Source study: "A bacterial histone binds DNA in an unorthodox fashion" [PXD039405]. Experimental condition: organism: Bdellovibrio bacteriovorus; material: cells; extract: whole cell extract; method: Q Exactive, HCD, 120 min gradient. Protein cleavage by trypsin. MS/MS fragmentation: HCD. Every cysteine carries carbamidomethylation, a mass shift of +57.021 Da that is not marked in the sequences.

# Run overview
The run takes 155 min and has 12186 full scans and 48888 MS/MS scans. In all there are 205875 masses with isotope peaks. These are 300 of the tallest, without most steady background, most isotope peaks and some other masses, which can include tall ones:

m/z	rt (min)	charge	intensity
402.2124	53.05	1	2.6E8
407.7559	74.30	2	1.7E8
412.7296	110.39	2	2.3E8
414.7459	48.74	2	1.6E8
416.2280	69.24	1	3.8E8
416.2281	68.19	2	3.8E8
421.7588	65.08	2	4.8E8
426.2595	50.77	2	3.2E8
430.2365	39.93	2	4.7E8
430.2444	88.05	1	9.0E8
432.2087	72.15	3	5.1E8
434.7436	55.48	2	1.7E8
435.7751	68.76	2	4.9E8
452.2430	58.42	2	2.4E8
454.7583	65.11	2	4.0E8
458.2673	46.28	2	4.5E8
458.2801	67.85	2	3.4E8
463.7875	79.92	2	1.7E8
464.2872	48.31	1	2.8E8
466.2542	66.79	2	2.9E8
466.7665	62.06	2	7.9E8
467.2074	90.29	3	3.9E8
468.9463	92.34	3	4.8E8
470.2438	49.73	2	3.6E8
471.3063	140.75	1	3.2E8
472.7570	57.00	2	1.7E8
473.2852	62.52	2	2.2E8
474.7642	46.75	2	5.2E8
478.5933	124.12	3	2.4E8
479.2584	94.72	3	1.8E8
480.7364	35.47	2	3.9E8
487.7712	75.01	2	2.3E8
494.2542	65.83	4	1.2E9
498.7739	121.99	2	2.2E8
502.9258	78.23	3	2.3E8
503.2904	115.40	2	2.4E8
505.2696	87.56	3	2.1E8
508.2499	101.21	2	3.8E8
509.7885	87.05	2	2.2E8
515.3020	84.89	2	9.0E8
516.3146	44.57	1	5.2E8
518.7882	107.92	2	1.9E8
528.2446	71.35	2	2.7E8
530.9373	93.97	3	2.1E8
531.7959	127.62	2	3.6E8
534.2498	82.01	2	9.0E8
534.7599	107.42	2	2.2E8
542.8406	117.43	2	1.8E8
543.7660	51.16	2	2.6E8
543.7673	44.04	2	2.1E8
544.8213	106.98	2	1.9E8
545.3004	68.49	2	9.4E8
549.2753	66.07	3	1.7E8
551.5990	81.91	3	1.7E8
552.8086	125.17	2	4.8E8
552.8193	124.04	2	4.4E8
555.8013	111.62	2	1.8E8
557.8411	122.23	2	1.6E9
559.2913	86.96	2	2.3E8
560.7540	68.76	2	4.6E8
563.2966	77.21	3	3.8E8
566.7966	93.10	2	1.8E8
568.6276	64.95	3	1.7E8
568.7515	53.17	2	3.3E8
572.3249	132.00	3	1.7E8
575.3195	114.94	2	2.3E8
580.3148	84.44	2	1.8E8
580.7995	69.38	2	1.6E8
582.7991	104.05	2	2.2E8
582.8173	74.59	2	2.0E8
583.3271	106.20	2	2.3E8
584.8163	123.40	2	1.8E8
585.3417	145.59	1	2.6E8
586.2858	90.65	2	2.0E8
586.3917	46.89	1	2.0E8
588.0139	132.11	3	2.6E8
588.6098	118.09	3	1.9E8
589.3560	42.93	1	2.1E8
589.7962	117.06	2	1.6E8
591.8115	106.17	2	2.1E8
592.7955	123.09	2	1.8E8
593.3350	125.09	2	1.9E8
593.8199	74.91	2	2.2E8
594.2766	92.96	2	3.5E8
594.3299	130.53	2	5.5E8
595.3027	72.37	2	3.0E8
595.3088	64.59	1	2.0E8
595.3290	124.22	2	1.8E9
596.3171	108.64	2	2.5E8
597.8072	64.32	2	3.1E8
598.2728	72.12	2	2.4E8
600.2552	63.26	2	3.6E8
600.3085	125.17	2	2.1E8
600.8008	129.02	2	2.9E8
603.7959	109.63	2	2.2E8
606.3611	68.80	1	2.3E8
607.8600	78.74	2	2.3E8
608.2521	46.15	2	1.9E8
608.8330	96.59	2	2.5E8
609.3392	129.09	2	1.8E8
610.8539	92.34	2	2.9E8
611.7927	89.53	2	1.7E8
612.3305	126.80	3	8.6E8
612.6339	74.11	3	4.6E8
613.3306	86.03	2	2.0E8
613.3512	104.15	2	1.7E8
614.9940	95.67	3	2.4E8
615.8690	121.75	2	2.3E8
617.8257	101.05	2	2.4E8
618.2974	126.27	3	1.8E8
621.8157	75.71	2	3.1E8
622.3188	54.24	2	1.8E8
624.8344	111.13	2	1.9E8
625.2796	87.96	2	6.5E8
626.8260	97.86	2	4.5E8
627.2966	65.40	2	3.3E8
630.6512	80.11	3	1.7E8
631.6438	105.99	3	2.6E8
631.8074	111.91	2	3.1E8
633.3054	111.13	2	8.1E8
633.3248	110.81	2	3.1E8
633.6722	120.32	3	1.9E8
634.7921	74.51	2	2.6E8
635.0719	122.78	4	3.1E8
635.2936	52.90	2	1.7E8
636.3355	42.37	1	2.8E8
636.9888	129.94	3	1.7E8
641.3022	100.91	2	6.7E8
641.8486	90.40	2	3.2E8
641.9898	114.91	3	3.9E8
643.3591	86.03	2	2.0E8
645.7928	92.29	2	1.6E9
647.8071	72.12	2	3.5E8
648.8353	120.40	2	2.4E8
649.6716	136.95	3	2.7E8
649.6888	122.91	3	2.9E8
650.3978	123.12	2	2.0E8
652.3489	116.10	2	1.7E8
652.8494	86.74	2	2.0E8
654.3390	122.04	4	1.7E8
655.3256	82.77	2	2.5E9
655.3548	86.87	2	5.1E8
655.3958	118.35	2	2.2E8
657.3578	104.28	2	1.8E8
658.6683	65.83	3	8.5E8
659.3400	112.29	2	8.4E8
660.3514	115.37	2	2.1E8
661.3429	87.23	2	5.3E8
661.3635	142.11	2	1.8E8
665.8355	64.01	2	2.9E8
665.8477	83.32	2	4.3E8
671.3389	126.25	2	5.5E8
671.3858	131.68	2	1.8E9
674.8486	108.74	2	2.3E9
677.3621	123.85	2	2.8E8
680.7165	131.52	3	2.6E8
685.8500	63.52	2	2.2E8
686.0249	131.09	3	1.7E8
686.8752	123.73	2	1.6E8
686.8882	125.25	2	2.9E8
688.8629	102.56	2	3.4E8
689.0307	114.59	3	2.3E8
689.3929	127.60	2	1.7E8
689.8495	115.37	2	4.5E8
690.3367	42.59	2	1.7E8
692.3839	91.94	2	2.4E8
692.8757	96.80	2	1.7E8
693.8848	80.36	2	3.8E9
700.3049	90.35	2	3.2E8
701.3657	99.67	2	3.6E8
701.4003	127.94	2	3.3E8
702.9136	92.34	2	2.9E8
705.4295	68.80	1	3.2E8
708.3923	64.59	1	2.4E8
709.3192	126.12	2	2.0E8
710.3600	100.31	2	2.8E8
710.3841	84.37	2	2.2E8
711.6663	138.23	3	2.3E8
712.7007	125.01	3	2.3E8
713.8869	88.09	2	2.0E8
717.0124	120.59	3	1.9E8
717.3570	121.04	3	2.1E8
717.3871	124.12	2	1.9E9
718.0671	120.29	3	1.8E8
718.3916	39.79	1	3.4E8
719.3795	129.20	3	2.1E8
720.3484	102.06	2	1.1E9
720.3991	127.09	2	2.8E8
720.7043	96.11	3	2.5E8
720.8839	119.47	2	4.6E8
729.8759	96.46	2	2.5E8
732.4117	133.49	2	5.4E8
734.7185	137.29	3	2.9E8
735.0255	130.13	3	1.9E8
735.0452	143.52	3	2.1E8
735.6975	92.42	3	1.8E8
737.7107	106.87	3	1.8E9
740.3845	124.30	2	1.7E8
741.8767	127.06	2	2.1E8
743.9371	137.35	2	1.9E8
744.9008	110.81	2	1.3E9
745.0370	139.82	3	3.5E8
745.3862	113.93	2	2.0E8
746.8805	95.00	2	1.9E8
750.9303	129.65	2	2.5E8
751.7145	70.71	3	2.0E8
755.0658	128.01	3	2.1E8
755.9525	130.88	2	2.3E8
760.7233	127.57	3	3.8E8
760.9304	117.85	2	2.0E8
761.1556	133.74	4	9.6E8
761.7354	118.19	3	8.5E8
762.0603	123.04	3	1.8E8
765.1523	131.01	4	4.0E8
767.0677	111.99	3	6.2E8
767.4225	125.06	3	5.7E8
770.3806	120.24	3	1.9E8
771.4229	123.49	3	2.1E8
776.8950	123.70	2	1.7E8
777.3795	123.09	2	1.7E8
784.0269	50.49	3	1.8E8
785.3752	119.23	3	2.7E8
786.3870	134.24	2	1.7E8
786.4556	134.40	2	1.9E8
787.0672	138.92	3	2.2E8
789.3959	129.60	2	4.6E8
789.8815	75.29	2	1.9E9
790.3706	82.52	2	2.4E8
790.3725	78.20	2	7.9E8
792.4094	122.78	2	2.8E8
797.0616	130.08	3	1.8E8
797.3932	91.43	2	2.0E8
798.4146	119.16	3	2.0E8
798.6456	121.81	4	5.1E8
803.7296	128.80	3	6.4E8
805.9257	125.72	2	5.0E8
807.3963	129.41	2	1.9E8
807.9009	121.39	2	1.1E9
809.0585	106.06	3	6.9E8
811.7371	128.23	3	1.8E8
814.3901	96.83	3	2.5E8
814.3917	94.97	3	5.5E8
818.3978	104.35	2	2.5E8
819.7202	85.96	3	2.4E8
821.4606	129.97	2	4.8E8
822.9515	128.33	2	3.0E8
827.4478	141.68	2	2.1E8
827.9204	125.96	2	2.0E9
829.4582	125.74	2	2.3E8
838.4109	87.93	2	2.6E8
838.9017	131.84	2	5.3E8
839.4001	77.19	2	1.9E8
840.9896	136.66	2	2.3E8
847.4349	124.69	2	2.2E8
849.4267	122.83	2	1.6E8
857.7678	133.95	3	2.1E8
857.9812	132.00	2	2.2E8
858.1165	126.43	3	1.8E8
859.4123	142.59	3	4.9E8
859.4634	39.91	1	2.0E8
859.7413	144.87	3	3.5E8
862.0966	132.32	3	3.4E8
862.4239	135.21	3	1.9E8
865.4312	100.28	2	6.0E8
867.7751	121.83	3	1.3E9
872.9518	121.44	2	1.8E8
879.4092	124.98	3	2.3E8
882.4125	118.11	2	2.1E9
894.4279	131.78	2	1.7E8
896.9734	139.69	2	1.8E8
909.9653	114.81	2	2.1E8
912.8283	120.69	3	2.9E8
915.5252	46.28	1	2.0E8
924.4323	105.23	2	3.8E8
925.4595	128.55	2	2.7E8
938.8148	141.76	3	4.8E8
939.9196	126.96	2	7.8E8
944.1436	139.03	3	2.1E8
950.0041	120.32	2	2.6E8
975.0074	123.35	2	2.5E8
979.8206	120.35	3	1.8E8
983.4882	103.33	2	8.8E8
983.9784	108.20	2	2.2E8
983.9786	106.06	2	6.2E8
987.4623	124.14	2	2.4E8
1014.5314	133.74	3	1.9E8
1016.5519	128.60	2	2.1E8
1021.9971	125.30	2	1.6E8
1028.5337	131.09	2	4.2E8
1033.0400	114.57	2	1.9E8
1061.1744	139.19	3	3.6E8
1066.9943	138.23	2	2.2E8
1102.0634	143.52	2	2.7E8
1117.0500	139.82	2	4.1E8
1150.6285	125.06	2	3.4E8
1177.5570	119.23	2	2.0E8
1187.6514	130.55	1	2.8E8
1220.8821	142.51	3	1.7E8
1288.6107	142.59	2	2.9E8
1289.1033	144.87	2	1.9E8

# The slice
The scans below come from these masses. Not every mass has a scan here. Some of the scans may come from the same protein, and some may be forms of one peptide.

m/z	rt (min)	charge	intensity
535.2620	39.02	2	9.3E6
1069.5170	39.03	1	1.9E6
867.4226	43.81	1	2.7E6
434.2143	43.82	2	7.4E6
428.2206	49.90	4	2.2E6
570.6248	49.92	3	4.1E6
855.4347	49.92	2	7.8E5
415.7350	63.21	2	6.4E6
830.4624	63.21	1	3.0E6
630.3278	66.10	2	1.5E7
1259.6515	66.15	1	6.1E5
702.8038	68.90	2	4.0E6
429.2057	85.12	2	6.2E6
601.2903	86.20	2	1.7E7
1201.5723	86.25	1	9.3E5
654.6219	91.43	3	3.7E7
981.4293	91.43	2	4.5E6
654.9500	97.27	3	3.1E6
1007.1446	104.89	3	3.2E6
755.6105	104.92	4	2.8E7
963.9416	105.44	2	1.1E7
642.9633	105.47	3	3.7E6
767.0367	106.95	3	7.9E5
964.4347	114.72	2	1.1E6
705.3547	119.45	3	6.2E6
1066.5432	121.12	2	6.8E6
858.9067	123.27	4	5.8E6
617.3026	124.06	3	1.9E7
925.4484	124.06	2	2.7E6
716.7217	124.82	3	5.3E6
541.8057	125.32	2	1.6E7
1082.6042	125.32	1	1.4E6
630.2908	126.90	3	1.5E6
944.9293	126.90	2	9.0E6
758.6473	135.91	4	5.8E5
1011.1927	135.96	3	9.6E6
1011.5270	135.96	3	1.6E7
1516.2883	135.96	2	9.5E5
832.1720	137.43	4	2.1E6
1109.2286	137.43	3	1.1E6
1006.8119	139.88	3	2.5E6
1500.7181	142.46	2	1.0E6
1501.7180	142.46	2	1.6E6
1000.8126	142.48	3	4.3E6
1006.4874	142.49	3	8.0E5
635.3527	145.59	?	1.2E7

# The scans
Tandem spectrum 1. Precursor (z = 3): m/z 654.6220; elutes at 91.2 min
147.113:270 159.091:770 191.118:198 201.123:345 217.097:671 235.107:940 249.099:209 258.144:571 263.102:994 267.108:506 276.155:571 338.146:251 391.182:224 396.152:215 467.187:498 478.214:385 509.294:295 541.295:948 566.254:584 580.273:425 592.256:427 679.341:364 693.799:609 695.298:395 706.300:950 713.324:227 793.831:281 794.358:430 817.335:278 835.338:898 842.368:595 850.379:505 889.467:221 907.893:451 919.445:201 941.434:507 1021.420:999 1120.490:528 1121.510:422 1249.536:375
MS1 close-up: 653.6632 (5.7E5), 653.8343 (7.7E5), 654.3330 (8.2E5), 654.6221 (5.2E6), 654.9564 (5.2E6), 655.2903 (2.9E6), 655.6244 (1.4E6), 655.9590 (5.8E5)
Top hit: FDIAEHEVWENNSDEK (0.99)
Fragment matches: 147.113 [y1+], 276.155 [y2+], 391.182 [y3+], 478.214 [y4+], 592.256 [y5+], 706.300 [y6+], 835.338 [y7+], 1021.420 [y8+], 1120.490 [y9+], 1249.536 [y10+], 693.799 [y11++], 793.831 [y13++], 850.379 [y14++], 907.893 [y15++], 263.102 [b2+], 713.324 [b6+], 842.368 [b7+], 941.434 [b8+], 258.144 [y2-H2O+], 817.335 [y7-H2O+], 235.107 [a2+], 249.099 [internal EH-H2O], 267.108 [internal EH], 338.146 [internal AEH], 396.152 [internal EHE], 467.187 [internal AEHE], 159.091 [imm W]

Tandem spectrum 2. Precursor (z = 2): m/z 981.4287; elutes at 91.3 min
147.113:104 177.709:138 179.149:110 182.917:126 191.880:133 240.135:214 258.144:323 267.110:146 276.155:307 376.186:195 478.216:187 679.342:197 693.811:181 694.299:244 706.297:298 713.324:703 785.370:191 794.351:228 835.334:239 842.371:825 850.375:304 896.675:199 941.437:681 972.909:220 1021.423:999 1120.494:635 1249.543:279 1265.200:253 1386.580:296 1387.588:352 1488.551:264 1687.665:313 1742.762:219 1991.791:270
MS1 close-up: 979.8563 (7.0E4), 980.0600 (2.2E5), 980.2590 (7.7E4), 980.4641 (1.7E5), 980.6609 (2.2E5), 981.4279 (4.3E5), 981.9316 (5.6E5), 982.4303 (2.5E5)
Same neutral mass as scan 1, at another charge and at about the same time. The peaks in common include scan 1's y4+, y6+, y7+, y8+, y9+, y10+, y11++ and y14++.
Top hit: FDIAEHEVWENNSDEK (0.99)
Fragment matches: 147.113 [y1+], 276.155 [y2+], 478.216 [y4+], 706.297 [y6+], 835.334 [y7+], 1021.423 [y8+], 1120.494 [y9+], 1249.543 [y10+], 1386.580 [y11+], 693.811 [y11++], 850.375 [y14++], 376.186 [b3+], 713.324 [b6+], 842.371 [b7+], 941.437 [b8+], 258.144 [y2-H2O+], 972.909 [parent-NH3++], 267.110 [internal EH], 1387.588 [y11+ isotope]

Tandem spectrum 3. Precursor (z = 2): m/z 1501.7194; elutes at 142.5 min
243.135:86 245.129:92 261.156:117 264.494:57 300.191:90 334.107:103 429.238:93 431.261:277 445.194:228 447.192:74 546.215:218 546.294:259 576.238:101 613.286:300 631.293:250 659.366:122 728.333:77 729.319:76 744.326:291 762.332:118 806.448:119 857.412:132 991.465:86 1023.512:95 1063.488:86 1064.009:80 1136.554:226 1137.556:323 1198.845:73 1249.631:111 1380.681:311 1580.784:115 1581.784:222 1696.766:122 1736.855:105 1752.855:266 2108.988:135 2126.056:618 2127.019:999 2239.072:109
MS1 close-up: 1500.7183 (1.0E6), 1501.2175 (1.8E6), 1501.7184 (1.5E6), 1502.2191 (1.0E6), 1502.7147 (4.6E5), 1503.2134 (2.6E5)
Top hit: SVLESDMLPFEGDSIMINSEFLDGLNK picked at isotope +2 (0.99)
Fragment matches: 261.156 [y2+], 431.261 [y4+], 546.294 [y5+], 659.366 [y6+], 806.448 [y7+], 1136.554 [y10+], 1249.631 [y11+], 1380.681 [y12+], 1580.784 [y14+], 1752.855 [y16+], 1063.488 [y19++], 2239.072 [y20+], 300.191 [b3+], 429.238 [b4+], 631.293 [b6+], 762.332 [b7+], 2108.988 [y19-NH3+], 613.286 [b6-H2O+], 744.326 [b7-H2O+], 857.412 [b8-H2O+], 243.135 [internal LE], 245.129 [internal ML], 334.107 [internal SDM], 445.194 [internal LESD], 447.192 [internal SDML], 546.215 [internal PFEGD], 1137.556 [y10+ isotope], 1581.784 [y14+ isotope]

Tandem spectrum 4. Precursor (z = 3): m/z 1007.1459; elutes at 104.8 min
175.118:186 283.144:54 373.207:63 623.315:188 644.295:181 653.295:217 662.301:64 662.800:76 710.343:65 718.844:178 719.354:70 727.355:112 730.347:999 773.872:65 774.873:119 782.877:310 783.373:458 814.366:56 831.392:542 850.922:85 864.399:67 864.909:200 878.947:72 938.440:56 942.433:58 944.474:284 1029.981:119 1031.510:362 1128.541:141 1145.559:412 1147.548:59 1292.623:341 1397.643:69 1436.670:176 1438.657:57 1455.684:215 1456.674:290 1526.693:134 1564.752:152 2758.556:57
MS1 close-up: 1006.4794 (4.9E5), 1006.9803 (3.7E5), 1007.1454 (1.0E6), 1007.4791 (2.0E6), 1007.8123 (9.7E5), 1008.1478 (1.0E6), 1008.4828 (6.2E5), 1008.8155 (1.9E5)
Top hit: EGVSIHPYHDSTLQYFNSLTPSQQDR (0.90)
Fragment matches: 175.118 [y1+], 730.347 [y6+], 831.392 [y7+], 944.474 [y8+], 1031.510 [y9+], 1145.559 [y10+], 1292.623 [y11+], 1455.684 [y12+], 623.315 [b6+], 662.301 [b12++], 1436.670 [b13+], 718.844 [b13++], 1564.752 [b14+], 782.877 [b14++], 864.399 [b15++], 814.366 [y7-NH3+], 1438.657 [y12-NH3+], 783.373 [y13-H2O++], 653.295 [b12-H2O++], 773.872 [b14-H2O++], 662.800 [b12++ isotope]

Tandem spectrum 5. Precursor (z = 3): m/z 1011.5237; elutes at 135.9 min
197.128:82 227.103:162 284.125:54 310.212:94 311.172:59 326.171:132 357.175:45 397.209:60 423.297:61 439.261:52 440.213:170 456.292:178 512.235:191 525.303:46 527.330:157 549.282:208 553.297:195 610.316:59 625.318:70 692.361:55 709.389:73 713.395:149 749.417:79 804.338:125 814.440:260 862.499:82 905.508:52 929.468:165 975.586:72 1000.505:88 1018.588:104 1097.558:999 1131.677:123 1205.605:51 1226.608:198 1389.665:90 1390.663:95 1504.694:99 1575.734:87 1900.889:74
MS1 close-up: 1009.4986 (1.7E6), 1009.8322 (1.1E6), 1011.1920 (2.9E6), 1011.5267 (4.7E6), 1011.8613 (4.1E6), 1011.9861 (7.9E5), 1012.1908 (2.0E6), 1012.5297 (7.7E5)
Top hit: GVPVNELPVILPEVADYEPADTGEAPLAR picked at isotope +1 (0.99)
Fragment matches: 456.292 [y4+], 527.330 [y5+], 713.395 [y7+], 814.440 [y8+], 929.468 [y9+], 1000.505 [y10+], 1097.558 [y11+], 549.282 [y11++], 1226.608 [y12+], 1389.665 [y13+], 1504.694 [y14+], 1575.734 [y15+], 1900.889 [y18+], 709.389 [b7+], 905.508 [b9+], 1018.588 [b10+], 1131.677 [b11+], 692.361 [b7-NH3+], 197.128 [internal VP], 227.103 [internal PE], 284.125 [internal PAD], 310.212 [internal LPV], 311.172 [internal PVN], 326.171 [internal PEV], 357.175 [internal NEL], 397.209 [internal PEVA], 423.297 [internal LPVI], 440.213 [internal PVNE], 512.235 [internal PEVAD], 553.297 [internal PVNEL], 1390.663 [y13+ isotope]

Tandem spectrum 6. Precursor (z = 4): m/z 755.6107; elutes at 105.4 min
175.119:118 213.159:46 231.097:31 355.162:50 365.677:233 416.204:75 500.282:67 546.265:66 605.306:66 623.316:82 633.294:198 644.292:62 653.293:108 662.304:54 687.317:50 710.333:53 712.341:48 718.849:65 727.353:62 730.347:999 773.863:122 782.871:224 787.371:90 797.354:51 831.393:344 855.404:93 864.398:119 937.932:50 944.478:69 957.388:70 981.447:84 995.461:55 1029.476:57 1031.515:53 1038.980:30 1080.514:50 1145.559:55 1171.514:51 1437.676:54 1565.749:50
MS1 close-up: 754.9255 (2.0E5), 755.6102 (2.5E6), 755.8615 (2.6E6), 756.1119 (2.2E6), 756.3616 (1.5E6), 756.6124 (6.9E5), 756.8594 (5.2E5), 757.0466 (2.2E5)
Same neutral mass as scan 4, in a different charge state. Shared peaks include scan 4's b14++, b15++, y1+, y6+, y7+, y8+, y9+ and y10+.
Top hit: EGVSIHPYHDSTLQYFNSLTPSQQDR (0.99)
Fragment matches: 175.119 [y1+], 546.265 [y4+], 633.294 [y5+], 730.347 [y6+], 365.677 [y6++], 831.393 [y7+], 416.204 [y7++], 944.478 [y8+], 1031.515 [y9+], 1145.559 [y10+], 623.316 [b6+], 662.304 [b12++], 718.849 [b13++], 782.871 [b14++], 864.398 [b15++], 937.932 [b16++], 712.341 [y6-H2O+], 1437.676 [y12-H2O+], 1565.749 [y13-H2O+], 355.162 [b4-H2O+], 605.306 [b6-H2O+], 653.293 [b12-H2O++], 773.863 [b14-H2O++], 855.404 [b15-H2O++], 1029.476 [b18-H2O++]

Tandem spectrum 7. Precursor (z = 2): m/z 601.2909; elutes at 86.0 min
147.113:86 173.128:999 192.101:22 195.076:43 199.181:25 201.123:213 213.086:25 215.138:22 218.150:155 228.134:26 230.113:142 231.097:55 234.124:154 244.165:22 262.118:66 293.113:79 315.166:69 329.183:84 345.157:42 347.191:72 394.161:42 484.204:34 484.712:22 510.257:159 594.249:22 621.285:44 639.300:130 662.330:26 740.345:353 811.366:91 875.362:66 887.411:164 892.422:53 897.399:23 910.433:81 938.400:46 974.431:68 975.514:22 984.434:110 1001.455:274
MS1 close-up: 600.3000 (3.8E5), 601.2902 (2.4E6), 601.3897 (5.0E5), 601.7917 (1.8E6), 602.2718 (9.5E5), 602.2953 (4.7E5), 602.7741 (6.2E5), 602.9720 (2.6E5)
Top hit: SLNFTEYEAK (0.99)
Fragment matches: 147.113 [y1+], 218.150 [y2+], 347.191 [y3+], 510.257 [y4+], 639.300 [y5+], 740.345 [y6+], 887.411 [y7+], 1001.455 [y8+], 201.123 [b2+], 315.166 [b3+], 984.434 [b8+], 329.183 [y3-H2O+], 621.285 [y5-H2O+], 173.128 [a2+], 213.086 [internal TE-H2O], 228.134 [internal LN], 231.097 [internal TE], 234.124 [internal NF-CO], 262.118 [internal NF], 293.113 [internal EY], 394.161 [internal TEY]

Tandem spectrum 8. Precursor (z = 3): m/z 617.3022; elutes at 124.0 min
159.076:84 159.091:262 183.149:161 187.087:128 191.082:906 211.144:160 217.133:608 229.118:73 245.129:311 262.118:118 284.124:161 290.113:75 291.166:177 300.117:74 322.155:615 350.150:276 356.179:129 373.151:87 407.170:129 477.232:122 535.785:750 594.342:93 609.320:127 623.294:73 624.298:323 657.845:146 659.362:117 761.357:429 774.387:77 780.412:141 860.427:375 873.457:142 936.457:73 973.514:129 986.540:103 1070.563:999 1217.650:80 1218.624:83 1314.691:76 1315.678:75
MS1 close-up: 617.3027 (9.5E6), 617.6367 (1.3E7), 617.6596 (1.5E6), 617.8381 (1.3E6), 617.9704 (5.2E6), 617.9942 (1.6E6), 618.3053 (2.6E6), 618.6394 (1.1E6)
Top hit: YWGEPFPIVHFADGSK (0.99)
Fragment matches: 291.166 [y3+], 477.232 [y5+], 624.298 [y6+], 761.357 [y7+], 860.427 [y8+], 973.514 [y9+], 1070.563 [y10+], 535.785 [y10++], 609.320 [y11++], 1314.691 [y12+], 657.845 [y12++], 350.150 [b2+], 407.170 [b3+], 322.155 [a2+], 183.149 [internal PI-CO], 211.144 [internal PI], 217.133 [internal PF-CO], 245.129 [internal PF], 284.124 [internal GEP], 373.151 [internal WGE], 594.342 [internal PIVHF], 159.091 [imm W]

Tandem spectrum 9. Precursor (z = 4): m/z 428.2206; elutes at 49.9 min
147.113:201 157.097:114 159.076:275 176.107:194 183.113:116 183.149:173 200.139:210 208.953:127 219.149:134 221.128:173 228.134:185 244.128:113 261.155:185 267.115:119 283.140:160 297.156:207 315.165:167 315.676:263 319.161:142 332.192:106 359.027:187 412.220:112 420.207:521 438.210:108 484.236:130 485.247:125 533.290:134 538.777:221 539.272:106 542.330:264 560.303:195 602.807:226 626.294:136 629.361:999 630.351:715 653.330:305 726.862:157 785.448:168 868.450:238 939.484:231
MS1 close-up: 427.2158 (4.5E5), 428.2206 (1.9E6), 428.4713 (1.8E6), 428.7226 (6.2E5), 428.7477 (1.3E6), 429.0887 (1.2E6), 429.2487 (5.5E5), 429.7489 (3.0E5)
Top hit: TGVFTGAHATHPITGDK (0.99)
Fragment matches: 147.113 [y1+], 319.161 [y3+], 420.207 [y4+], 533.290 [y5+], 630.351 [y6+], 315.676 [y6++], 868.450 [y8+], 939.484 [y9+], 538.777 [y10++], 602.807 [y12++], 653.330 [y13++], 726.862 [y14++], 159.076 [b2+], 244.128 [y2-H2O+], 157.097 [internal GV], 484.236 [internal PITGD]

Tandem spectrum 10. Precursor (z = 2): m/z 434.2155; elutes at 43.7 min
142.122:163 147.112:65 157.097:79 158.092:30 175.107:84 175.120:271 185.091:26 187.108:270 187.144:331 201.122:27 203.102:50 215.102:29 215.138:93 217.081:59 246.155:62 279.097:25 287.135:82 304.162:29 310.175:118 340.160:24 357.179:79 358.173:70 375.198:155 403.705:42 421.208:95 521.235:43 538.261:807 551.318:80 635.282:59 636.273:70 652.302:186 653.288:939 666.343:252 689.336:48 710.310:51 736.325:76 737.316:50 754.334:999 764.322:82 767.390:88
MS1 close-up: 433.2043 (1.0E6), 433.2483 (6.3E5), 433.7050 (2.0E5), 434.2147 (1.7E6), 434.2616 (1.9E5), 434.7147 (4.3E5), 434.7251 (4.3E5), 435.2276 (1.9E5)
Top hit: ITDYAER (0.99)
Fragment matches: 175.120 [y1+], 304.162 [y2+], 375.198 [y3+], 538.261 [y4+], 653.288 [y5+], 754.334 [y6+], 215.138 [b2+], 158.092 [y1-NH3+], 287.135 [y2-NH3+], 358.173 [y3-NH3+], 521.235 [y4-NH3+], 635.282 [y5-H2O+], 736.325 [y6-H2O+], 187.144 [a2+], 217.081 [internal TD], 279.097 [internal DY]

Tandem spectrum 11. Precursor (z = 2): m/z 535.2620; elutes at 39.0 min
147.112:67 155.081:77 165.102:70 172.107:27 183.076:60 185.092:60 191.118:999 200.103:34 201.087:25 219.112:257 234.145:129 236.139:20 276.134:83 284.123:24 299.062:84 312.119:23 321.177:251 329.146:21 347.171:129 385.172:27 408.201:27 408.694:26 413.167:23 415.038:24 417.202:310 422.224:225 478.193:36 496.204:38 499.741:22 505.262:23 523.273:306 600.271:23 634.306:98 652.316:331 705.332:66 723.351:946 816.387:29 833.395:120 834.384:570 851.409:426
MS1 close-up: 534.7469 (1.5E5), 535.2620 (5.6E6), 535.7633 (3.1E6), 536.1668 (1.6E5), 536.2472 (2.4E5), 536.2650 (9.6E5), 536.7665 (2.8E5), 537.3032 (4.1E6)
Top hit: AFQAETTSSK (0.99)
Fragment matches: 147.112 [y1+], 234.145 [y2+], 321.177 [y3+], 422.224 [y4+], 523.273 [y5+], 652.316 [y6+], 723.351 [y7+], 851.409 [y8+], 499.741 [y9++], 219.112 [b2+], 347.171 [b3+], 505.262 [y5-H2O+], 634.306 [y6-H2O+], 833.395 [y8-H2O+], 834.384 [y8-NH3+], 417.202 [y8-H2O++], 191.118 [a2+], 172.107 [internal QA-CO], 183.076 [internal AE-H2O], 200.103 [internal QA], 201.087 [internal AE], 276.134 [internal FQ], 329.146 [internal QAE]

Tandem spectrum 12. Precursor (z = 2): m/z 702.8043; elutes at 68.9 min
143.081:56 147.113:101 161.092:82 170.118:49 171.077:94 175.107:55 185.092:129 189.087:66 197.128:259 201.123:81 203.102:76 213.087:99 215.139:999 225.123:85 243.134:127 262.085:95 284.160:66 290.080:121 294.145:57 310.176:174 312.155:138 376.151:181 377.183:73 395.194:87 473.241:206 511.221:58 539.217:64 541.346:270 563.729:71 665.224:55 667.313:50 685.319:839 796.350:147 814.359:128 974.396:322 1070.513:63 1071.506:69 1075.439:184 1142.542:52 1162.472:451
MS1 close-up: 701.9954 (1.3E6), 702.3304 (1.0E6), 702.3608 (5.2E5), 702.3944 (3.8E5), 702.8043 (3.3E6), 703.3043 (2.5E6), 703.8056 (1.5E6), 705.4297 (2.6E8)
Top hit: EISTCEPDYYK (0.99)
Fragment matches: 147.113 [y1+], 310.176 [y2+], 473.241 [y3+], 685.319 [y5+], 814.359 [y6+], 974.396 [y7+], 1075.439 [y8+], 1162.472 [y9+], 243.134 [b2+], 667.313 [y5-H2O+], 796.350 [y6-H2O+], 225.123 [b2-H2O+], 312.155 [b3-H2O+], 215.139 [a2+], 161.092 [internal ST-CO], 171.077 [internal ST-H2O], 185.092 [internal PD-CO], 189.087 [internal ST], 201.123 [internal IS], 213.087 [internal PD], 262.085 [internal TC], 290.080 [internal CE], 376.151 [internal PDY], 539.217 [internal PDYY]

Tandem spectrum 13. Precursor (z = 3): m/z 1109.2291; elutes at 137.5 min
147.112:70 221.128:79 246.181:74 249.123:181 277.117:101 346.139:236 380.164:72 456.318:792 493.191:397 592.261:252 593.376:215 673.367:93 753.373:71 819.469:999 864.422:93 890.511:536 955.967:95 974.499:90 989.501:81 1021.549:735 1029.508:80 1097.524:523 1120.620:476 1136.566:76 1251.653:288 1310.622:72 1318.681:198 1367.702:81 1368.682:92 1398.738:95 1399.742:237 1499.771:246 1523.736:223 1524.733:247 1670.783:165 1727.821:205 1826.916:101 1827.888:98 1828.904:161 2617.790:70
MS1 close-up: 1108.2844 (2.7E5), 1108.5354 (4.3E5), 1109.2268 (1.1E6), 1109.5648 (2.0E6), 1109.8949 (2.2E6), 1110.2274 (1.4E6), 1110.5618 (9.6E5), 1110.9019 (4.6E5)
Top hit: DTFEVFTTRPDTLFGVTFMVMAPEHPLVK (0.99)
Fragment matches: 147.112 [y1+], 246.181 [y2+], 456.318 [y4+], 593.376 [y5+], 819.469 [y7+], 890.511 [y8+], 1021.549 [y9+], 1120.620 [y10+], 1251.653 [y11+], 1398.738 [y12+], 1499.771 [y13+], 1367.702 [y24++], 493.191 [b4+], 592.261 [b5+], 1097.524 [b9+], 1523.736 [b13+], 1670.783 [b14+], 1727.821 [b15+], 864.422 [b15++], 1826.916 [b16+], 346.139 [b3-H2O+], 753.373 [b13-H2O++], 955.967 [b17-NH3++], 1029.508 [b18-NH3++], 221.128 [internal TF-CO], 249.123 [internal TF], 277.117 [internal FE], 380.164 [internal TFM], 673.367 [internal PEHPLV], 1524.733 [b13+ isotope]

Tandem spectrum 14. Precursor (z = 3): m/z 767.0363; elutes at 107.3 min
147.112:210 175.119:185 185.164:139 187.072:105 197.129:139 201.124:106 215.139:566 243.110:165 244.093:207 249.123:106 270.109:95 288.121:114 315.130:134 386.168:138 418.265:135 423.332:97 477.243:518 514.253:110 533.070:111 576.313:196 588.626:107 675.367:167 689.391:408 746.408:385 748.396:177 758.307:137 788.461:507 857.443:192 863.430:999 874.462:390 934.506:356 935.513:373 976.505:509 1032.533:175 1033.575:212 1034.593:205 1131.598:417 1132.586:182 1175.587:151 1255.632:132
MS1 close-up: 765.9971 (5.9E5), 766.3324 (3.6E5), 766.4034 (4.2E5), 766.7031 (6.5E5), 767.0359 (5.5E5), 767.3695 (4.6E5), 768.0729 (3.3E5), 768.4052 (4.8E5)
Top hit: TLRDYVDICESAQAEQASLK picked at isotope +2 (0.90)
Fragment matches: 147.112 [y1+], 418.265 [y4+], 675.367 [y6+], 746.408 [y7+], 874.462 [y8+], 1032.533 [y10+], 215.139 [b2+], 748.396 [b6+], 863.430 [b7+], 976.505 [b8+], 201.124 [y4-NH3++], 857.443 [y8-NH3+], 197.129 [b2-H2O+], 270.109 [internal ESA-H2O], 288.121 [internal ESA]

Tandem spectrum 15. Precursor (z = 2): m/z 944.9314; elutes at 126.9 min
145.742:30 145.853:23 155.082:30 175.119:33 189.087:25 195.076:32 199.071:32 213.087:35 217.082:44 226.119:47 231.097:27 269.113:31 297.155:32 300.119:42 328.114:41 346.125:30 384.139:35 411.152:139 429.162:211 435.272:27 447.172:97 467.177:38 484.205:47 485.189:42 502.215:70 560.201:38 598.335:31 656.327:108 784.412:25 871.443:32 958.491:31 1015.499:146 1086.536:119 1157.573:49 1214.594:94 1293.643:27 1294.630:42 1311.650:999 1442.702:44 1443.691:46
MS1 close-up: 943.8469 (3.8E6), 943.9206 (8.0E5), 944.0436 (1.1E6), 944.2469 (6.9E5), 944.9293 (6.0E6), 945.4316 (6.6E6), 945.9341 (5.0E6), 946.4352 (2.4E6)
Top hit: ETDTMPGAAGSSWYFLR (0.99)
Fragment matches: 175.119 [y1+], 435.272 [y3+], 598.335 [y4+], 784.412 [y5+], 871.443 [y6+], 1015.499 [y8+], 1086.536 [y9+], 1157.573 [y10+], 1214.594 [y11+], 1311.650 [y12+], 656.327 [y12++], 1442.702 [y13+], 231.097 [b2+], 346.125 [b3+], 447.172 [b4+], 1293.643 [y12-H2O+], 1294.630 [y12-NH3+], 213.087 [b2-H2O+], 328.114 [b3-H2O+], 429.162 [b4-H2O+], 560.201 [b5-H2O+], 155.082 [internal PG], 189.087 [internal TD-CO], 199.071 [internal TD-H2O], 217.082 [internal TD], 226.119 [internal PGA], 297.155 [internal PGAA]

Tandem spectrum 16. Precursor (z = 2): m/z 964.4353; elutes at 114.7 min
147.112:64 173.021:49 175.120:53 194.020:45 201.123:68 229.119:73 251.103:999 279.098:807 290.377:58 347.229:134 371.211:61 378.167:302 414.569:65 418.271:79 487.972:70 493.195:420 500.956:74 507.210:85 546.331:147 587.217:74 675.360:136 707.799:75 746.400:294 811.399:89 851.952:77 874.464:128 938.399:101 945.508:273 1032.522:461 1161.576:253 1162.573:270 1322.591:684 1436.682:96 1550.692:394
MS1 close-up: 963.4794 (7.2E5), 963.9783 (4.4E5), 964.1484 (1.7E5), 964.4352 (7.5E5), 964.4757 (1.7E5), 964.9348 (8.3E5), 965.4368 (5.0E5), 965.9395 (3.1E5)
Top hit: unknown

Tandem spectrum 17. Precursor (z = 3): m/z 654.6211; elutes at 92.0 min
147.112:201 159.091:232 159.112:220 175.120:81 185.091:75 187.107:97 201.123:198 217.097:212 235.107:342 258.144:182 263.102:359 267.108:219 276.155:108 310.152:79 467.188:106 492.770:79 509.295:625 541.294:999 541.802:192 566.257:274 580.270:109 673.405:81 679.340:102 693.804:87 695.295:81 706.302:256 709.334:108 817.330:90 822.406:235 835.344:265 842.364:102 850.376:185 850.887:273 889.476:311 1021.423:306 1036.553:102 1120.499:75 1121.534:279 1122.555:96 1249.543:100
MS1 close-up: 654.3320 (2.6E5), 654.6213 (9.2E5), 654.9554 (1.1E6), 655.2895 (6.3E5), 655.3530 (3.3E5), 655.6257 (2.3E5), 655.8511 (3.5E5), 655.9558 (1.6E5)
The same neutral mass as scan 2, at another charge. Recurring here: scan 2's y2+, y6+, y7+, y8+, y9+, y10+, y11++ and y14++.
Top hit: FDIAEHEVWENNSDEK (0.99)
Fragment matches: 147.112 [y1+], 276.155 [y2+], 706.302 [y6+], 835.344 [y7+], 1021.423 [y8+], 1120.499 [y9+], 1249.543 [y10+], 693.804 [y11++], 850.376 [y14++], 263.102 [b2+], 842.364 [b7+], 258.144 [y2-H2O+], 817.330 [y7-H2O+], 235.107 [a2+], 467.188 [internal AEHE], 159.091 [imm W]

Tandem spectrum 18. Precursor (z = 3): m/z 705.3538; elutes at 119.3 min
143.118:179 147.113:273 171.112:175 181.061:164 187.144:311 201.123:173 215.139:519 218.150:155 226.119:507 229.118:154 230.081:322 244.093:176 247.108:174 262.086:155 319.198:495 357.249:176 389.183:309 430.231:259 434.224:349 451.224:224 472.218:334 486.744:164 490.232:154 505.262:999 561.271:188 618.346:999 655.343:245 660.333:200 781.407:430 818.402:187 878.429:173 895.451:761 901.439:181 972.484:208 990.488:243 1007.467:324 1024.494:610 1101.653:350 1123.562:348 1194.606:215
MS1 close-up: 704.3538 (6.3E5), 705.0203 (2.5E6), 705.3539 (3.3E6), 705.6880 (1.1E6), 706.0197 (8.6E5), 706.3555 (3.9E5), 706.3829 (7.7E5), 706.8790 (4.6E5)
Top hit: ITSQPQYTAVENYIADTAK picked at isotope +1 (0.99)
Fragment matches: 147.113 [y1+], 218.150 [y2+], 319.198 [y3+], 434.224 [y4+], 505.262 [y5+], 618.346 [y6+], 781.407 [y7+], 895.451 [y8+], 1024.494 [y9+], 1123.562 [y10+], 1194.606 [y11+], 215.139 [b2+], 430.231 [b4+], 655.343 [b6+], 818.402 [b7+], 990.488 [b9+], 201.123 [y2-NH3+], 878.429 [y8-NH3+], 1007.467 [y9-NH3+], 901.439 [b8-H2O+], 972.484 [b9-H2O+], 187.144 [a2+], 143.118 [internal AV-CO], 171.112 [internal AV], 226.119 [internal QP], 229.118 [internal VE], 244.093 [internal EN], 389.183 [internal PQY], 490.232 [internal PQYT], 660.333 [internal PQYTAV]

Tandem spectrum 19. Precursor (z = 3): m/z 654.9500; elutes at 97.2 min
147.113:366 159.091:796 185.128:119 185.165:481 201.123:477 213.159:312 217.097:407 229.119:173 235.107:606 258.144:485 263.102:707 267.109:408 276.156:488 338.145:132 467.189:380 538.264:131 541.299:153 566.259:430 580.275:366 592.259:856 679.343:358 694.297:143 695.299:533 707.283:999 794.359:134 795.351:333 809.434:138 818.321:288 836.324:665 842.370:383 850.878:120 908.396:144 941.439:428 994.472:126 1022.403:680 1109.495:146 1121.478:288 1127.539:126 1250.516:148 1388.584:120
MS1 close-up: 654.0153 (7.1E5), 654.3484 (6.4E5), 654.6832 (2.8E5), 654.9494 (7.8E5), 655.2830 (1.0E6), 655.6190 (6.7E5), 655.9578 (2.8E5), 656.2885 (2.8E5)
Relative to scan 1, this peptide measures about 0.98 Da heavier. Recurring here: that scan's b2+, b7+, b8+, y1+, y2+ and y5+. Shifted by that mass: that scan's y6+ to 707.283, y7+ to 836.324, y8+ to 1022.403, y9+ to 1121.478, y10+ to 1250.516.
Top hit: FDIAEHEVWEN(+0.98)NSDEK (0.95)
Fragment matches: 147.113 [y1+], 276.156 [y2+], 592.259 [y5+], 707.283 [y6+], 836.324 [y7+], 1022.403 [y8+], 1121.478 [y9+], 1250.516 [y10+], 694.297 [y11++], 850.878 [y14++], 908.396 [y15++], 263.102 [b2+], 842.370 [b7+], 941.439 [b8+], 258.144 [y2-H2O+], 818.321 [y7-H2O+], 1109.495 [b9-H2O+], 235.107 [a2+], 185.128 [internal IA], 201.123 [internal DI-CO], 229.119 [internal DI], 267.109 [internal EH], 338.145 [internal AEH], 467.189 [internal AEHE], 159.091 [imm W]

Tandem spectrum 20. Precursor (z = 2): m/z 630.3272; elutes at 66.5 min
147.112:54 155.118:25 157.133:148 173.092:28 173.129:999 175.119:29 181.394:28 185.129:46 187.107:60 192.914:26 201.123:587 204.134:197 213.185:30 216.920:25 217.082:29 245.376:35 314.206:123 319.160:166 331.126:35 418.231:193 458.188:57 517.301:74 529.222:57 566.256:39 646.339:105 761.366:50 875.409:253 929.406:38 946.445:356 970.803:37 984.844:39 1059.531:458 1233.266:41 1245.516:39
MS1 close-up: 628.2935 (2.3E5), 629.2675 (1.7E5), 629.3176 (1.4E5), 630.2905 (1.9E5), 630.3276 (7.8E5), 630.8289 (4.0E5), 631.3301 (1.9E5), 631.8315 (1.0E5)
Top hit: TVLANDEVVDGK (0.99)
Fragment matches: 147.112 [y1+], 204.134 [y2+], 319.160 [y3+], 418.231 [y4+], 517.301 [y5+], 646.339 [y6+], 761.366 [y7+], 875.409 [y8+], 946.445 [y9+], 1059.531 [y10+], 201.123 [b2+], 314.206 [b3+], 187.107 [y2-NH3+], 173.129 [a2+], 157.133 [internal LA-CO], 185.129 [internal LA], 458.188 [internal NDEV]

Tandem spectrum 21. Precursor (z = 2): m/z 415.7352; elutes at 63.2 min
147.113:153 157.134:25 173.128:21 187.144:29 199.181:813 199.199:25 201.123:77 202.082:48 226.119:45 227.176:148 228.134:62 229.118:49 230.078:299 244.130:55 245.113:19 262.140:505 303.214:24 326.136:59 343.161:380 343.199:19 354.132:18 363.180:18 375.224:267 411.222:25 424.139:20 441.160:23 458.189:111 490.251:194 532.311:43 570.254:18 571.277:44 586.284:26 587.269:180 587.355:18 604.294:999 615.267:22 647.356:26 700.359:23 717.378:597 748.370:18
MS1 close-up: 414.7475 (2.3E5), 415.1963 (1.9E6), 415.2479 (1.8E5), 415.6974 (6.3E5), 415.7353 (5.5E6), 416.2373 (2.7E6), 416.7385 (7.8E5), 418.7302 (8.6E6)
Top hit: LLNDLDK (0.99)
Fragment matches: 147.113 [y1+], 262.140 [y2+], 375.224 [y3+], 490.251 [y4+], 604.294 [y5+], 717.378 [y6+], 227.176 [b2+], 244.130 [y2-H2O+], 245.113 [y2-NH3+], 586.284 [y5-H2O+], 587.269 [y5-NH3+], 199.181 [a2+], 201.123 [internal DL-CO], 202.082 [internal ND-CO], 228.134 [internal LN], 229.118 [internal DL], 230.078 [internal ND], 343.161 [internal LND], 458.189 [internal NDLD]

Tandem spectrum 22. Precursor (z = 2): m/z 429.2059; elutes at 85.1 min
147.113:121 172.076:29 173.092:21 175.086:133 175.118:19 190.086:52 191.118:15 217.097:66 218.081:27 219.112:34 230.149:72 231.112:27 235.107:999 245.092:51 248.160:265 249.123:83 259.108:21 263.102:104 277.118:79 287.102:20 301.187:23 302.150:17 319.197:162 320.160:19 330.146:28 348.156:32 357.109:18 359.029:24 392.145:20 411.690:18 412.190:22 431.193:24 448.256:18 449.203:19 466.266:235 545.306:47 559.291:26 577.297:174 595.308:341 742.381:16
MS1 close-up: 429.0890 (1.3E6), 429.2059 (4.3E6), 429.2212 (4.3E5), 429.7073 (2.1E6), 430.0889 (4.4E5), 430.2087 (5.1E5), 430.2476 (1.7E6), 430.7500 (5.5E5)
Top hit: DFEFATK (0.99)
Fragment matches: 147.113 [y1+], 248.160 [y2+], 319.197 [y3+], 466.266 [y4+], 595.308 [y5+], 742.381 [y6+], 263.102 [b2+], 392.145 [b3+], 230.149 [y2-H2O+], 301.187 [y3-H2O+], 448.256 [y4-H2O+], 577.297 [y5-H2O+], 245.092 [b2-H2O+], 235.107 [a2+], 173.092 [internal AT], 191.118 [internal FA-CO], 219.112 [internal FA], 249.123 [internal FE-CO], 259.108 [internal FE-H2O], 277.118 [internal FE], 302.150 [internal FAT-H2O], 320.160 [internal FAT], 330.146 [internal EFA-H2O], 348.156 [internal EFA], 449.203 [internal EFAT]

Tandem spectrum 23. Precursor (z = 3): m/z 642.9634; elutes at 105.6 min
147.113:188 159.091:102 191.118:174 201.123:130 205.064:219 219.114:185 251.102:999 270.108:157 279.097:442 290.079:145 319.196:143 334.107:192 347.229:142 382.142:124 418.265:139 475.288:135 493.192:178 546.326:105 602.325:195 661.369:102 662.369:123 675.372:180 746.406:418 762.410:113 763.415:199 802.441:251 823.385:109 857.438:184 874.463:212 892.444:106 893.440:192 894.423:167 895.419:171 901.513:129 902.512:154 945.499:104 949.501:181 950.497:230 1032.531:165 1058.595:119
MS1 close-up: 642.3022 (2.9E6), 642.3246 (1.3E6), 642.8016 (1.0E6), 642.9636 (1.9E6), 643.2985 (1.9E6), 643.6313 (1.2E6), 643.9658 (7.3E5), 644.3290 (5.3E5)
Top hit: DYVDICESAQAEQASLK (0.99)
Fragment matches: 147.113 [y1+], 347.229 [y3+], 418.265 [y4+], 546.326 [y5+], 675.372 [y6+], 746.406 [y7+], 874.463 [y8+], 945.499 [y9+], 1032.531 [y10+], 279.097 [b2+], 493.192 [b4+], 201.123 [y4-NH3++], 857.438 [y8-NH3+], 251.102 [a2+], 290.079 [internal CE]

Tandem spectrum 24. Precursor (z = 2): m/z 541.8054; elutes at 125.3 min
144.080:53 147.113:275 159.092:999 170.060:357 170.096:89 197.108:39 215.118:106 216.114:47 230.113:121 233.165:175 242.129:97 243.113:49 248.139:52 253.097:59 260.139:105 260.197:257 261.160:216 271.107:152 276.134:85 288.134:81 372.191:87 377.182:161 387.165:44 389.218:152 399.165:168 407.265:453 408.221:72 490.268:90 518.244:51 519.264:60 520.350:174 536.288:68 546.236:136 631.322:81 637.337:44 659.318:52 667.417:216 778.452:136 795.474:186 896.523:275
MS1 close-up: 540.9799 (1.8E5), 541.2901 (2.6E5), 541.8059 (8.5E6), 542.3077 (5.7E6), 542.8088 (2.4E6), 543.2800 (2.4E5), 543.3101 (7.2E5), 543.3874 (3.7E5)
Top hit: WTQFIFLK (0.99)
Fragment matches: 147.113 [y1+], 260.197 [y2+], 407.265 [y3+], 520.350 [y4+], 667.417 [y5+], 795.474 [y6+], 896.523 [y7+], 288.134 [b2+], 778.452 [y6-NH3+], 399.165 [b3-NH3+], 546.236 [b4-NH3+], 659.318 [b5-NH3+], 260.139 [a2+], 230.113 [internal TQ], 233.165 [internal FI-CO], 248.139 [internal QF-CO], 261.160 [internal FI], 276.134 [internal QF], 377.182 [internal TQF], 389.218 [internal QFI], 490.268 [internal TQFI], 536.288 [internal QFIF], 159.092 [imm W]

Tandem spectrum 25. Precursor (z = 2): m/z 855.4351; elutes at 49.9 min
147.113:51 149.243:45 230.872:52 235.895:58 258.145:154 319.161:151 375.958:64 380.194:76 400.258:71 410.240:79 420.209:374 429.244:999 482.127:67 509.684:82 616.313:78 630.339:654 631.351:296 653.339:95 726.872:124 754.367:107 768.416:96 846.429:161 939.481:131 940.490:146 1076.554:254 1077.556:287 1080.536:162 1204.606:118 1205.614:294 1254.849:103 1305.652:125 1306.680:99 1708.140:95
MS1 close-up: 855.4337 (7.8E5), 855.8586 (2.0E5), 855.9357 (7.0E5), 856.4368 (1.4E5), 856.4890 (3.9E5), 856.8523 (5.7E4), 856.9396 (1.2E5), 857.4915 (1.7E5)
Same neutral mass as scan 9, at another charge and at about the same time. The peaks in common include that scan's y1+, y3+, y4+, y6+, y9+, y13++ and y14++.
Top hit: TGVFTGAHATHPITGDK (0.99)
Fragment matches: 147.113 [y1+], 319.161 [y3+], 420.209 [y4+], 630.339 [y6+], 939.481 [y9+], 1076.554 [y10+], 1204.606 [y12+], 1305.652 [y13+], 653.339 [y13++], 726.872 [y14++], 258.145 [b3+], 1080.536 [b11+], 616.313 [b7-H2O+], 846.429 [parent-H2O++], 940.490 [y9+ isotope], 1077.556 [y10+ isotope]

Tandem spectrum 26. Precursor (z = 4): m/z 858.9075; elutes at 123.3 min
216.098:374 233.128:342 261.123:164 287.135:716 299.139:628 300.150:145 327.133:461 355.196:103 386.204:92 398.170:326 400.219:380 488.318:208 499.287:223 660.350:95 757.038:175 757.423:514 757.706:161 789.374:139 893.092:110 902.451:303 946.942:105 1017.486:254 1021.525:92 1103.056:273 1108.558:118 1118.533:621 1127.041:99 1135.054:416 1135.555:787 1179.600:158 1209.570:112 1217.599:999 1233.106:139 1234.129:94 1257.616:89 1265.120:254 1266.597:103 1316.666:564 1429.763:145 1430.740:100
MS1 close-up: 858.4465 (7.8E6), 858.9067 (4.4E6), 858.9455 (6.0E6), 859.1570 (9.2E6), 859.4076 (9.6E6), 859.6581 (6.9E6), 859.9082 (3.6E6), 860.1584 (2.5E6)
Top hit: YYALDMFPYPSASGLHVGHM(+15.99)ASYTPGDIISR (0.90)
Fragment matches: 488.318 [y4+], 757.423 [y7+], 1021.525 [y9+], 1108.558 [y10+], 1179.600 [y11+], 1135.054 [y22++], 757.038 [y22+++], 1265.120 [y24++], 327.133 [b2+], 398.170 [b3+], 1103.056 [y22-CH4SO++], 1233.106 [y24-CH4SO++], 299.139 [a2+], 216.098 [internal ASG], 1135.555 [y22++ isotope]

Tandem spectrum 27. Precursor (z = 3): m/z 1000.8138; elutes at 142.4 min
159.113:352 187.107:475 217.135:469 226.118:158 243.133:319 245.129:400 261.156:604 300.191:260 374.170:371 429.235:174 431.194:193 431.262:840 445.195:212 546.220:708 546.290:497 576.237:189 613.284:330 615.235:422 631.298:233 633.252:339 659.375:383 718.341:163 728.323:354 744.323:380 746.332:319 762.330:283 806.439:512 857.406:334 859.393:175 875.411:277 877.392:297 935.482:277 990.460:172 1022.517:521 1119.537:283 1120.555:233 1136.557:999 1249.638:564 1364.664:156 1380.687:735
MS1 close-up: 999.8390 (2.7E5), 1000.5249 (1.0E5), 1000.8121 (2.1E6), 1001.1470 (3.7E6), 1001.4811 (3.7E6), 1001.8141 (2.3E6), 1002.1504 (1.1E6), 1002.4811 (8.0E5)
Top hit: SVLESDMLPFEGDSIMINSEFLDGLNK (0.99)
Fragment matches: 261.156 [y2+], 431.262 [y4+], 546.290 [y5+], 659.375 [y6+], 806.439 [y7+], 935.482 [y8+], 1022.517 [y9+], 1136.557 [y10+], 1249.638 [y11+], 1380.687 [y12+], 187.107 [b2+], 300.191 [b3+], 429.235 [b4+], 631.298 [b6+], 762.330 [b7+], 875.411 [b8+], 1119.537 [b10+], 613.284 [b6-H2O+], 744.323 [b7-H2O+], 857.406 [b8-H2O+], 159.113 [a2+], 217.135 [internal ML-CO], 243.133 [internal LE], 245.129 [internal ML], 374.170 [internal PFE], 431.194 [internal PFEG], 445.195 [internal LESD], 546.220 [internal PFEGD], 633.252 [internal PFEGDS]

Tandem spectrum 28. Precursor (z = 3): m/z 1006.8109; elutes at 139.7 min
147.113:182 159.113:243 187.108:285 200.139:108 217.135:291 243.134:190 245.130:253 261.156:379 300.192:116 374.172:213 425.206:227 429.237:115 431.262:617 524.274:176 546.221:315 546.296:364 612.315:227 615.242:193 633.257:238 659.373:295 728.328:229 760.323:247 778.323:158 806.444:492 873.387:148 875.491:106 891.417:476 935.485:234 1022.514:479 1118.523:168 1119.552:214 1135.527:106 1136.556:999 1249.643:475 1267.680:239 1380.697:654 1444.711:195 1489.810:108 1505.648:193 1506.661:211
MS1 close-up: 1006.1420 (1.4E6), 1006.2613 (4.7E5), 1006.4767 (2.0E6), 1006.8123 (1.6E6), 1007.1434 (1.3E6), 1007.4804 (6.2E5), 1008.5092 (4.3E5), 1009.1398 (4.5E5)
Top hit: SVLESDM(+15.99)LPFEGDSIMINSEFLDGLNK picked at isotope +2 (0.99)
Fragment matches: 147.113 [y1+], 261.156 [y2+], 431.262 [y4+], 659.373 [y6+], 806.444 [y7+], 935.485 [y8+], 1022.514 [y9+], 1136.556 [y10+], 1249.643 [y11+], 1380.697 [y12+], 187.108 [b2+], 300.192 [b3+], 429.237 [b4+], 778.323 [b7+], 891.417 [b8+], 1135.527 [b10+], 760.323 [b7-H2O+], 1505.648 [b14-H2O+], 159.113 [a2+], 217.135 [internal PF-CO], 243.134 [internal LE], 245.130 [internal PF], 374.172 [internal PFE], 546.221 [internal PFEGD], 633.257 [internal PFEGDS], 1506.661 [b14-H2O+ isotope]

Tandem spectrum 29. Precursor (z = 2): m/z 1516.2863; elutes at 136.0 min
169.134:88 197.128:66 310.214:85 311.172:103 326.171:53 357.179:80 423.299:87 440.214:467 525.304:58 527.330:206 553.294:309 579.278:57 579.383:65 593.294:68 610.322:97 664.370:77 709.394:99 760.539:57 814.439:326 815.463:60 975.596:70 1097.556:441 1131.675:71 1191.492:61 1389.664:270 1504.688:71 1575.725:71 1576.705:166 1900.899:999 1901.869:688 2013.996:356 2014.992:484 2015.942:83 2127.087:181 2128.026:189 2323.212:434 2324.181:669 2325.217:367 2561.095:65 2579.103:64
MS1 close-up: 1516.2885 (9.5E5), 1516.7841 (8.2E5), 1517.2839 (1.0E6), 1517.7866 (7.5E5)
Top hit: GVPVNELPVILPEVADYEPADTGEAPLAR (0.90)
Fragment matches: 527.330 [y5+], 814.439 [y8+], 1097.556 [y11+], 1389.664 [y13+], 1504.688 [y14+], 1575.725 [y15+], 1900.899 [y18+], 2013.996 [y19+], 2127.087 [y20+], 2323.212 [y22+], 709.394 [b7+], 1131.675 [b11+], 579.278 [b6-NH3+], 169.134 [internal VP-CO], 197.128 [internal VP], 310.214 [internal LPV], 311.172 [internal PVN], 326.171 [internal PEV], 357.179 [internal NEL], 423.299 [internal LPVI], 440.214 [internal PVNE], 553.294 [internal PVNEL], 2014.992 [y19+ isotope]

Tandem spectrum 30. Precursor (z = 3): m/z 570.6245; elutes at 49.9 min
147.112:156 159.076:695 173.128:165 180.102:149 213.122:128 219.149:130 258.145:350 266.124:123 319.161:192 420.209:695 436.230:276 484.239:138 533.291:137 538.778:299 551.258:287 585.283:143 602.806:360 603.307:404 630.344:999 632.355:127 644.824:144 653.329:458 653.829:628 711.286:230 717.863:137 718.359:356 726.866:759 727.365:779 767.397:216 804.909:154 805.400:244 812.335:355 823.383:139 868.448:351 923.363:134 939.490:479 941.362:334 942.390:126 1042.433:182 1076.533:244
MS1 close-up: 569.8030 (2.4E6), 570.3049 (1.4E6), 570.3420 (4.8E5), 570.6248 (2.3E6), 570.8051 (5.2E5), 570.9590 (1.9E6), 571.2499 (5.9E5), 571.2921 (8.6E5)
The same neutral mass as scan 9, in a different charge state and at about the same time. Shared peaks include scan 9's y5+, y6+, y8+, y9+, y10++, y12++, y13++ and y14++.
Top hit: TGVFTGAHATHPITGDK (0.99)
Fragment matches: 147.112 [y1+], 319.161 [y3+], 420.209 [y4+], 533.291 [y5+], 630.344 [y6+], 767.397 [y7+], 868.448 [y8+], 939.490 [y9+], 538.778 [y10++], 602.806 [y12++], 653.329 [y13++], 726.866 [y14++], 804.909 [y16++], 159.076 [b2+], 258.145 [b3+], 717.863 [y14-H2O++], 266.124 [internal GAH], 484.239 [internal PITGD], 603.307 [y12++ isotope], 653.829 [y13++ isotope], 727.365 [y14++ isotope]

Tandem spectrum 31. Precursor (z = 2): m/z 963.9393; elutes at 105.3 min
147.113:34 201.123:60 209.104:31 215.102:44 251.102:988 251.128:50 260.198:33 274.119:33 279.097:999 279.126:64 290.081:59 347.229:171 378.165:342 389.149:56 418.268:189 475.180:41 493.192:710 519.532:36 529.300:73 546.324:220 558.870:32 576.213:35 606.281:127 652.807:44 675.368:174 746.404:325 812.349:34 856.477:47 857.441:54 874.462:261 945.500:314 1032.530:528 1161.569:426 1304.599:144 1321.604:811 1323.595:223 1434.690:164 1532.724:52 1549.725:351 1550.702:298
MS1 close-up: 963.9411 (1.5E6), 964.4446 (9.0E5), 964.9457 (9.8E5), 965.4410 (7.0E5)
The same neutral mass as scan 23, in a different charge state and at about the same time. Recurring here: that scan's y3+, y4+, y5+, y6+, y7+, y8+, y9+ and y10+.
Top hit: DYVDICESAQAEQASLK (0.99)
Fragment matches: 147.113 [y1+], 260.198 [y2+], 347.229 [y3+], 418.268 [y4+], 546.324 [y5+], 675.368 [y6+], 746.404 [y7+], 874.462 [y8+], 945.500 [y9+], 1032.530 [y10+], 1161.569 [y11+], 1321.604 [y12+], 1434.690 [y13+], 1549.725 [y14+], 279.097 [b2+], 378.165 [b3+], 493.192 [b4+], 606.281 [b5+], 529.300 [y5-NH3+], 857.441 [y8-NH3+], 475.180 [b4-H2O+], 251.102 [a2+], 201.123 [internal SL], 215.102 [internal VD], 290.081 [internal CE], 389.149 [internal DIC]

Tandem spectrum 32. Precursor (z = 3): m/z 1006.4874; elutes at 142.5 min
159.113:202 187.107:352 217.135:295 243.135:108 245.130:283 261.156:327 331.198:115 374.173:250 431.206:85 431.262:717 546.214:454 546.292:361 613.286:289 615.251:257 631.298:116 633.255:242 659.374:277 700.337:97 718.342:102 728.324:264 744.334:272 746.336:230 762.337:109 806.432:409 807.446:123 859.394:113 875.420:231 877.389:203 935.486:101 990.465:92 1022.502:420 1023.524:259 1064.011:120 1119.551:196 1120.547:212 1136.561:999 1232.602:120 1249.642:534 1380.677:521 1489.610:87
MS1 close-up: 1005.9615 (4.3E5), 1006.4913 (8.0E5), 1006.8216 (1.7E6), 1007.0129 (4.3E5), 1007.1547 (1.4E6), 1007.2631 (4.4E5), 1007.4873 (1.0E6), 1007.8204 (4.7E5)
Top hit: SVLESDMLPFEGDSIM(+15.99)INSEFLDGLNK picked at isotope +1 (0.80) or SVLESDMLP(+15.99)FEGDSIMINSEFLDGLNK picked at isotope +1 (0.05)
Positional isomers that this scan does not fully resolve.
Fragment matches for the first candidate: 261.156 [y2+], 431.262 [y4+], 546.292 [y5+], 659.374 [y6+], 806.432 [y7+], 935.486 [y8+], 1022.502 [y9+], 1136.561 [y10+], 1249.642 [y11+], 187.107 [b2+], 631.298 [b6+], 762.337 [b7+], 875.420 [b8+], 1119.551 [b10+], 1232.602 [y11-NH3+], 613.286 [b6-H2O+], 744.334 [b7-H2O+], 159.113 [a2+], 243.135 [internal LE], 245.130 [internal ML], 374.173 [internal PFE], 633.255 [internal PFEGDS], 1120.547 [b10+ isotope]

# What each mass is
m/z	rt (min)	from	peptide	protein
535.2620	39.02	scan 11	AFQAETTSSK	leuS
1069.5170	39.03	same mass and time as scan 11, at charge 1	AFQAETTSSK	leuS
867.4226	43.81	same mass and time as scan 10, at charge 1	ITDYAER	leuS
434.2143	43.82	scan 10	ITDYAER	leuS
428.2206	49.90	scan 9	TGVFTGAHATHPITGDK	leuS
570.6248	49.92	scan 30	TGVFTGAHATHPITGDK	leuS
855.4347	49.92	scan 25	TGVFTGAHATHPITGDK	leuS
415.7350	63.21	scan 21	LLNDLDK	leuS
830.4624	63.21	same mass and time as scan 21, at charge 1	LLNDLDK	leuS
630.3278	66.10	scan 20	TVLANDEVVDGK	leuS
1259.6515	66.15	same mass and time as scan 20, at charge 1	TVLANDEVVDGK	leuS
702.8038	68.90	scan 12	EISTCEPDYYK	leuS
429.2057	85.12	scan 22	DFEFATK	leuS
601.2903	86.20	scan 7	SLNFTEYEAK	leuS
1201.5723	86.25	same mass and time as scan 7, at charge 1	SLNFTEYEAK	leuS
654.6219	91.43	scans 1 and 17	FDIAEHEVWENNSDEK	Uncharacterized protein (Q6MKH0)
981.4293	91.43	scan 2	FDIAEHEVWENNSDEK	Uncharacterized protein (Q6MKH0)
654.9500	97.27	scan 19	FDIAEHEVWEN(+0.98)NSDEK	Uncharacterized protein (Q6MKH0)
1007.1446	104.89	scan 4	EGVSIHPYHDSTLQYFNSLTPSQQDR	Uncharacterized protein (Q6MKH0)
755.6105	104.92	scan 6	EGVSIHPYHDSTLQYFNSLTPSQQDR	Uncharacterized protein (Q6MKH0)
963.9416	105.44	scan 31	DYVDICESAQAEQASLK	Uncharacterized protein (Q6MKH0)
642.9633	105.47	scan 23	DYVDICESAQAEQASLK	Uncharacterized protein (Q6MKH0)
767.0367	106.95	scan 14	TLRDYVDICESAQAEQASLK picked at isotope +2	Uncharacterized protein (Q6MKH0)
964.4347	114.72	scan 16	unassigned	-
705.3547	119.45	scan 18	ITSQPQYTAVENYIADTAK picked at isotope +1	leuS
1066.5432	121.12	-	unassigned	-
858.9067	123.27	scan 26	YYALDMFPYPSASGLHVGHM(+15.99)ASYTPGDIISR	leuS
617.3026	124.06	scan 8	YWGEPFPIVHFADGSK	leuS
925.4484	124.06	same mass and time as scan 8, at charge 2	YWGEPFPIVHFADGSK	leuS
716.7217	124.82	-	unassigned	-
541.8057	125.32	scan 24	WTQFIFLK	leuS
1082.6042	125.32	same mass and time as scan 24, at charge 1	WTQFIFLK	leuS
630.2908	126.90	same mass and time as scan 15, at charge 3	ETDTMPGAAGSSWYFLR	leuS
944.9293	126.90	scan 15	ETDTMPGAAGSSWYFLR	leuS
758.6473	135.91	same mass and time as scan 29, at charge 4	GVPVNELPVILPEVADYEPADTGEAPLAR	leuS
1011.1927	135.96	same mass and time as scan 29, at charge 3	GVPVNELPVILPEVADYEPADTGEAPLAR	leuS
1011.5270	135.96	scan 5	GVPVNELPVILPEVADYEPADTGEAPLAR picked at isotope +1	leuS
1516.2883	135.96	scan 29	GVPVNELPVILPEVADYEPADTGEAPLAR	leuS
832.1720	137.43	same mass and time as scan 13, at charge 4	DTFEVFTTRPDTLFGVTFMVMAPEHPLVK	leuS
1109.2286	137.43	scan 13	DTFEVFTTRPDTLFGVTFMVMAPEHPLVK	leuS
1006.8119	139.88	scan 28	SVLESDM(+15.99)LPFEGDSIMINSEFLDGLNK picked at isotope +2	leuS
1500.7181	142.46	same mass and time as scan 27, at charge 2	SVLESDMLPFEGDSIMINSEFLDGLNK	leuS
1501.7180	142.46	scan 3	SVLESDMLPFEGDSIMINSEFLDGLNK picked at isotope +2	leuS
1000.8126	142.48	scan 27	SVLESDMLPFEGDSIMINSEFLDGLNK	leuS
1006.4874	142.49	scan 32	SVLESDMLPFEGDSIM(+15.99)INSEFLDGLNK picked at isotope +1 (site uncertain)	leuS
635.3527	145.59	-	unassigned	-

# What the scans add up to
- Scans 1, 2, 4, 6, 14, 17, 19, 23 and 31: 4 peptides of Uncharacterized protein (Bd2423, Q6MKH0). These scans cover residues 20-45, 49-68 and 163-178 of its 209 residues.
- Scans 3, 5, 7, 8, 9, 10, 11, 12, 13, 15, 18, 20, 21, 22, 24, 25, 26, 27, 28, 29, 30 and 32: 16 peptides of Leucine--tRNA ligase (leuS, Q6MQU3). These scans cover residues 2-11, 21-30, 33-63, 123-141, 163-174, 194-207, 239-267, 269-287, 300-316, 344-350, 357-383, 418-462 and 479-495 of its 796 residues.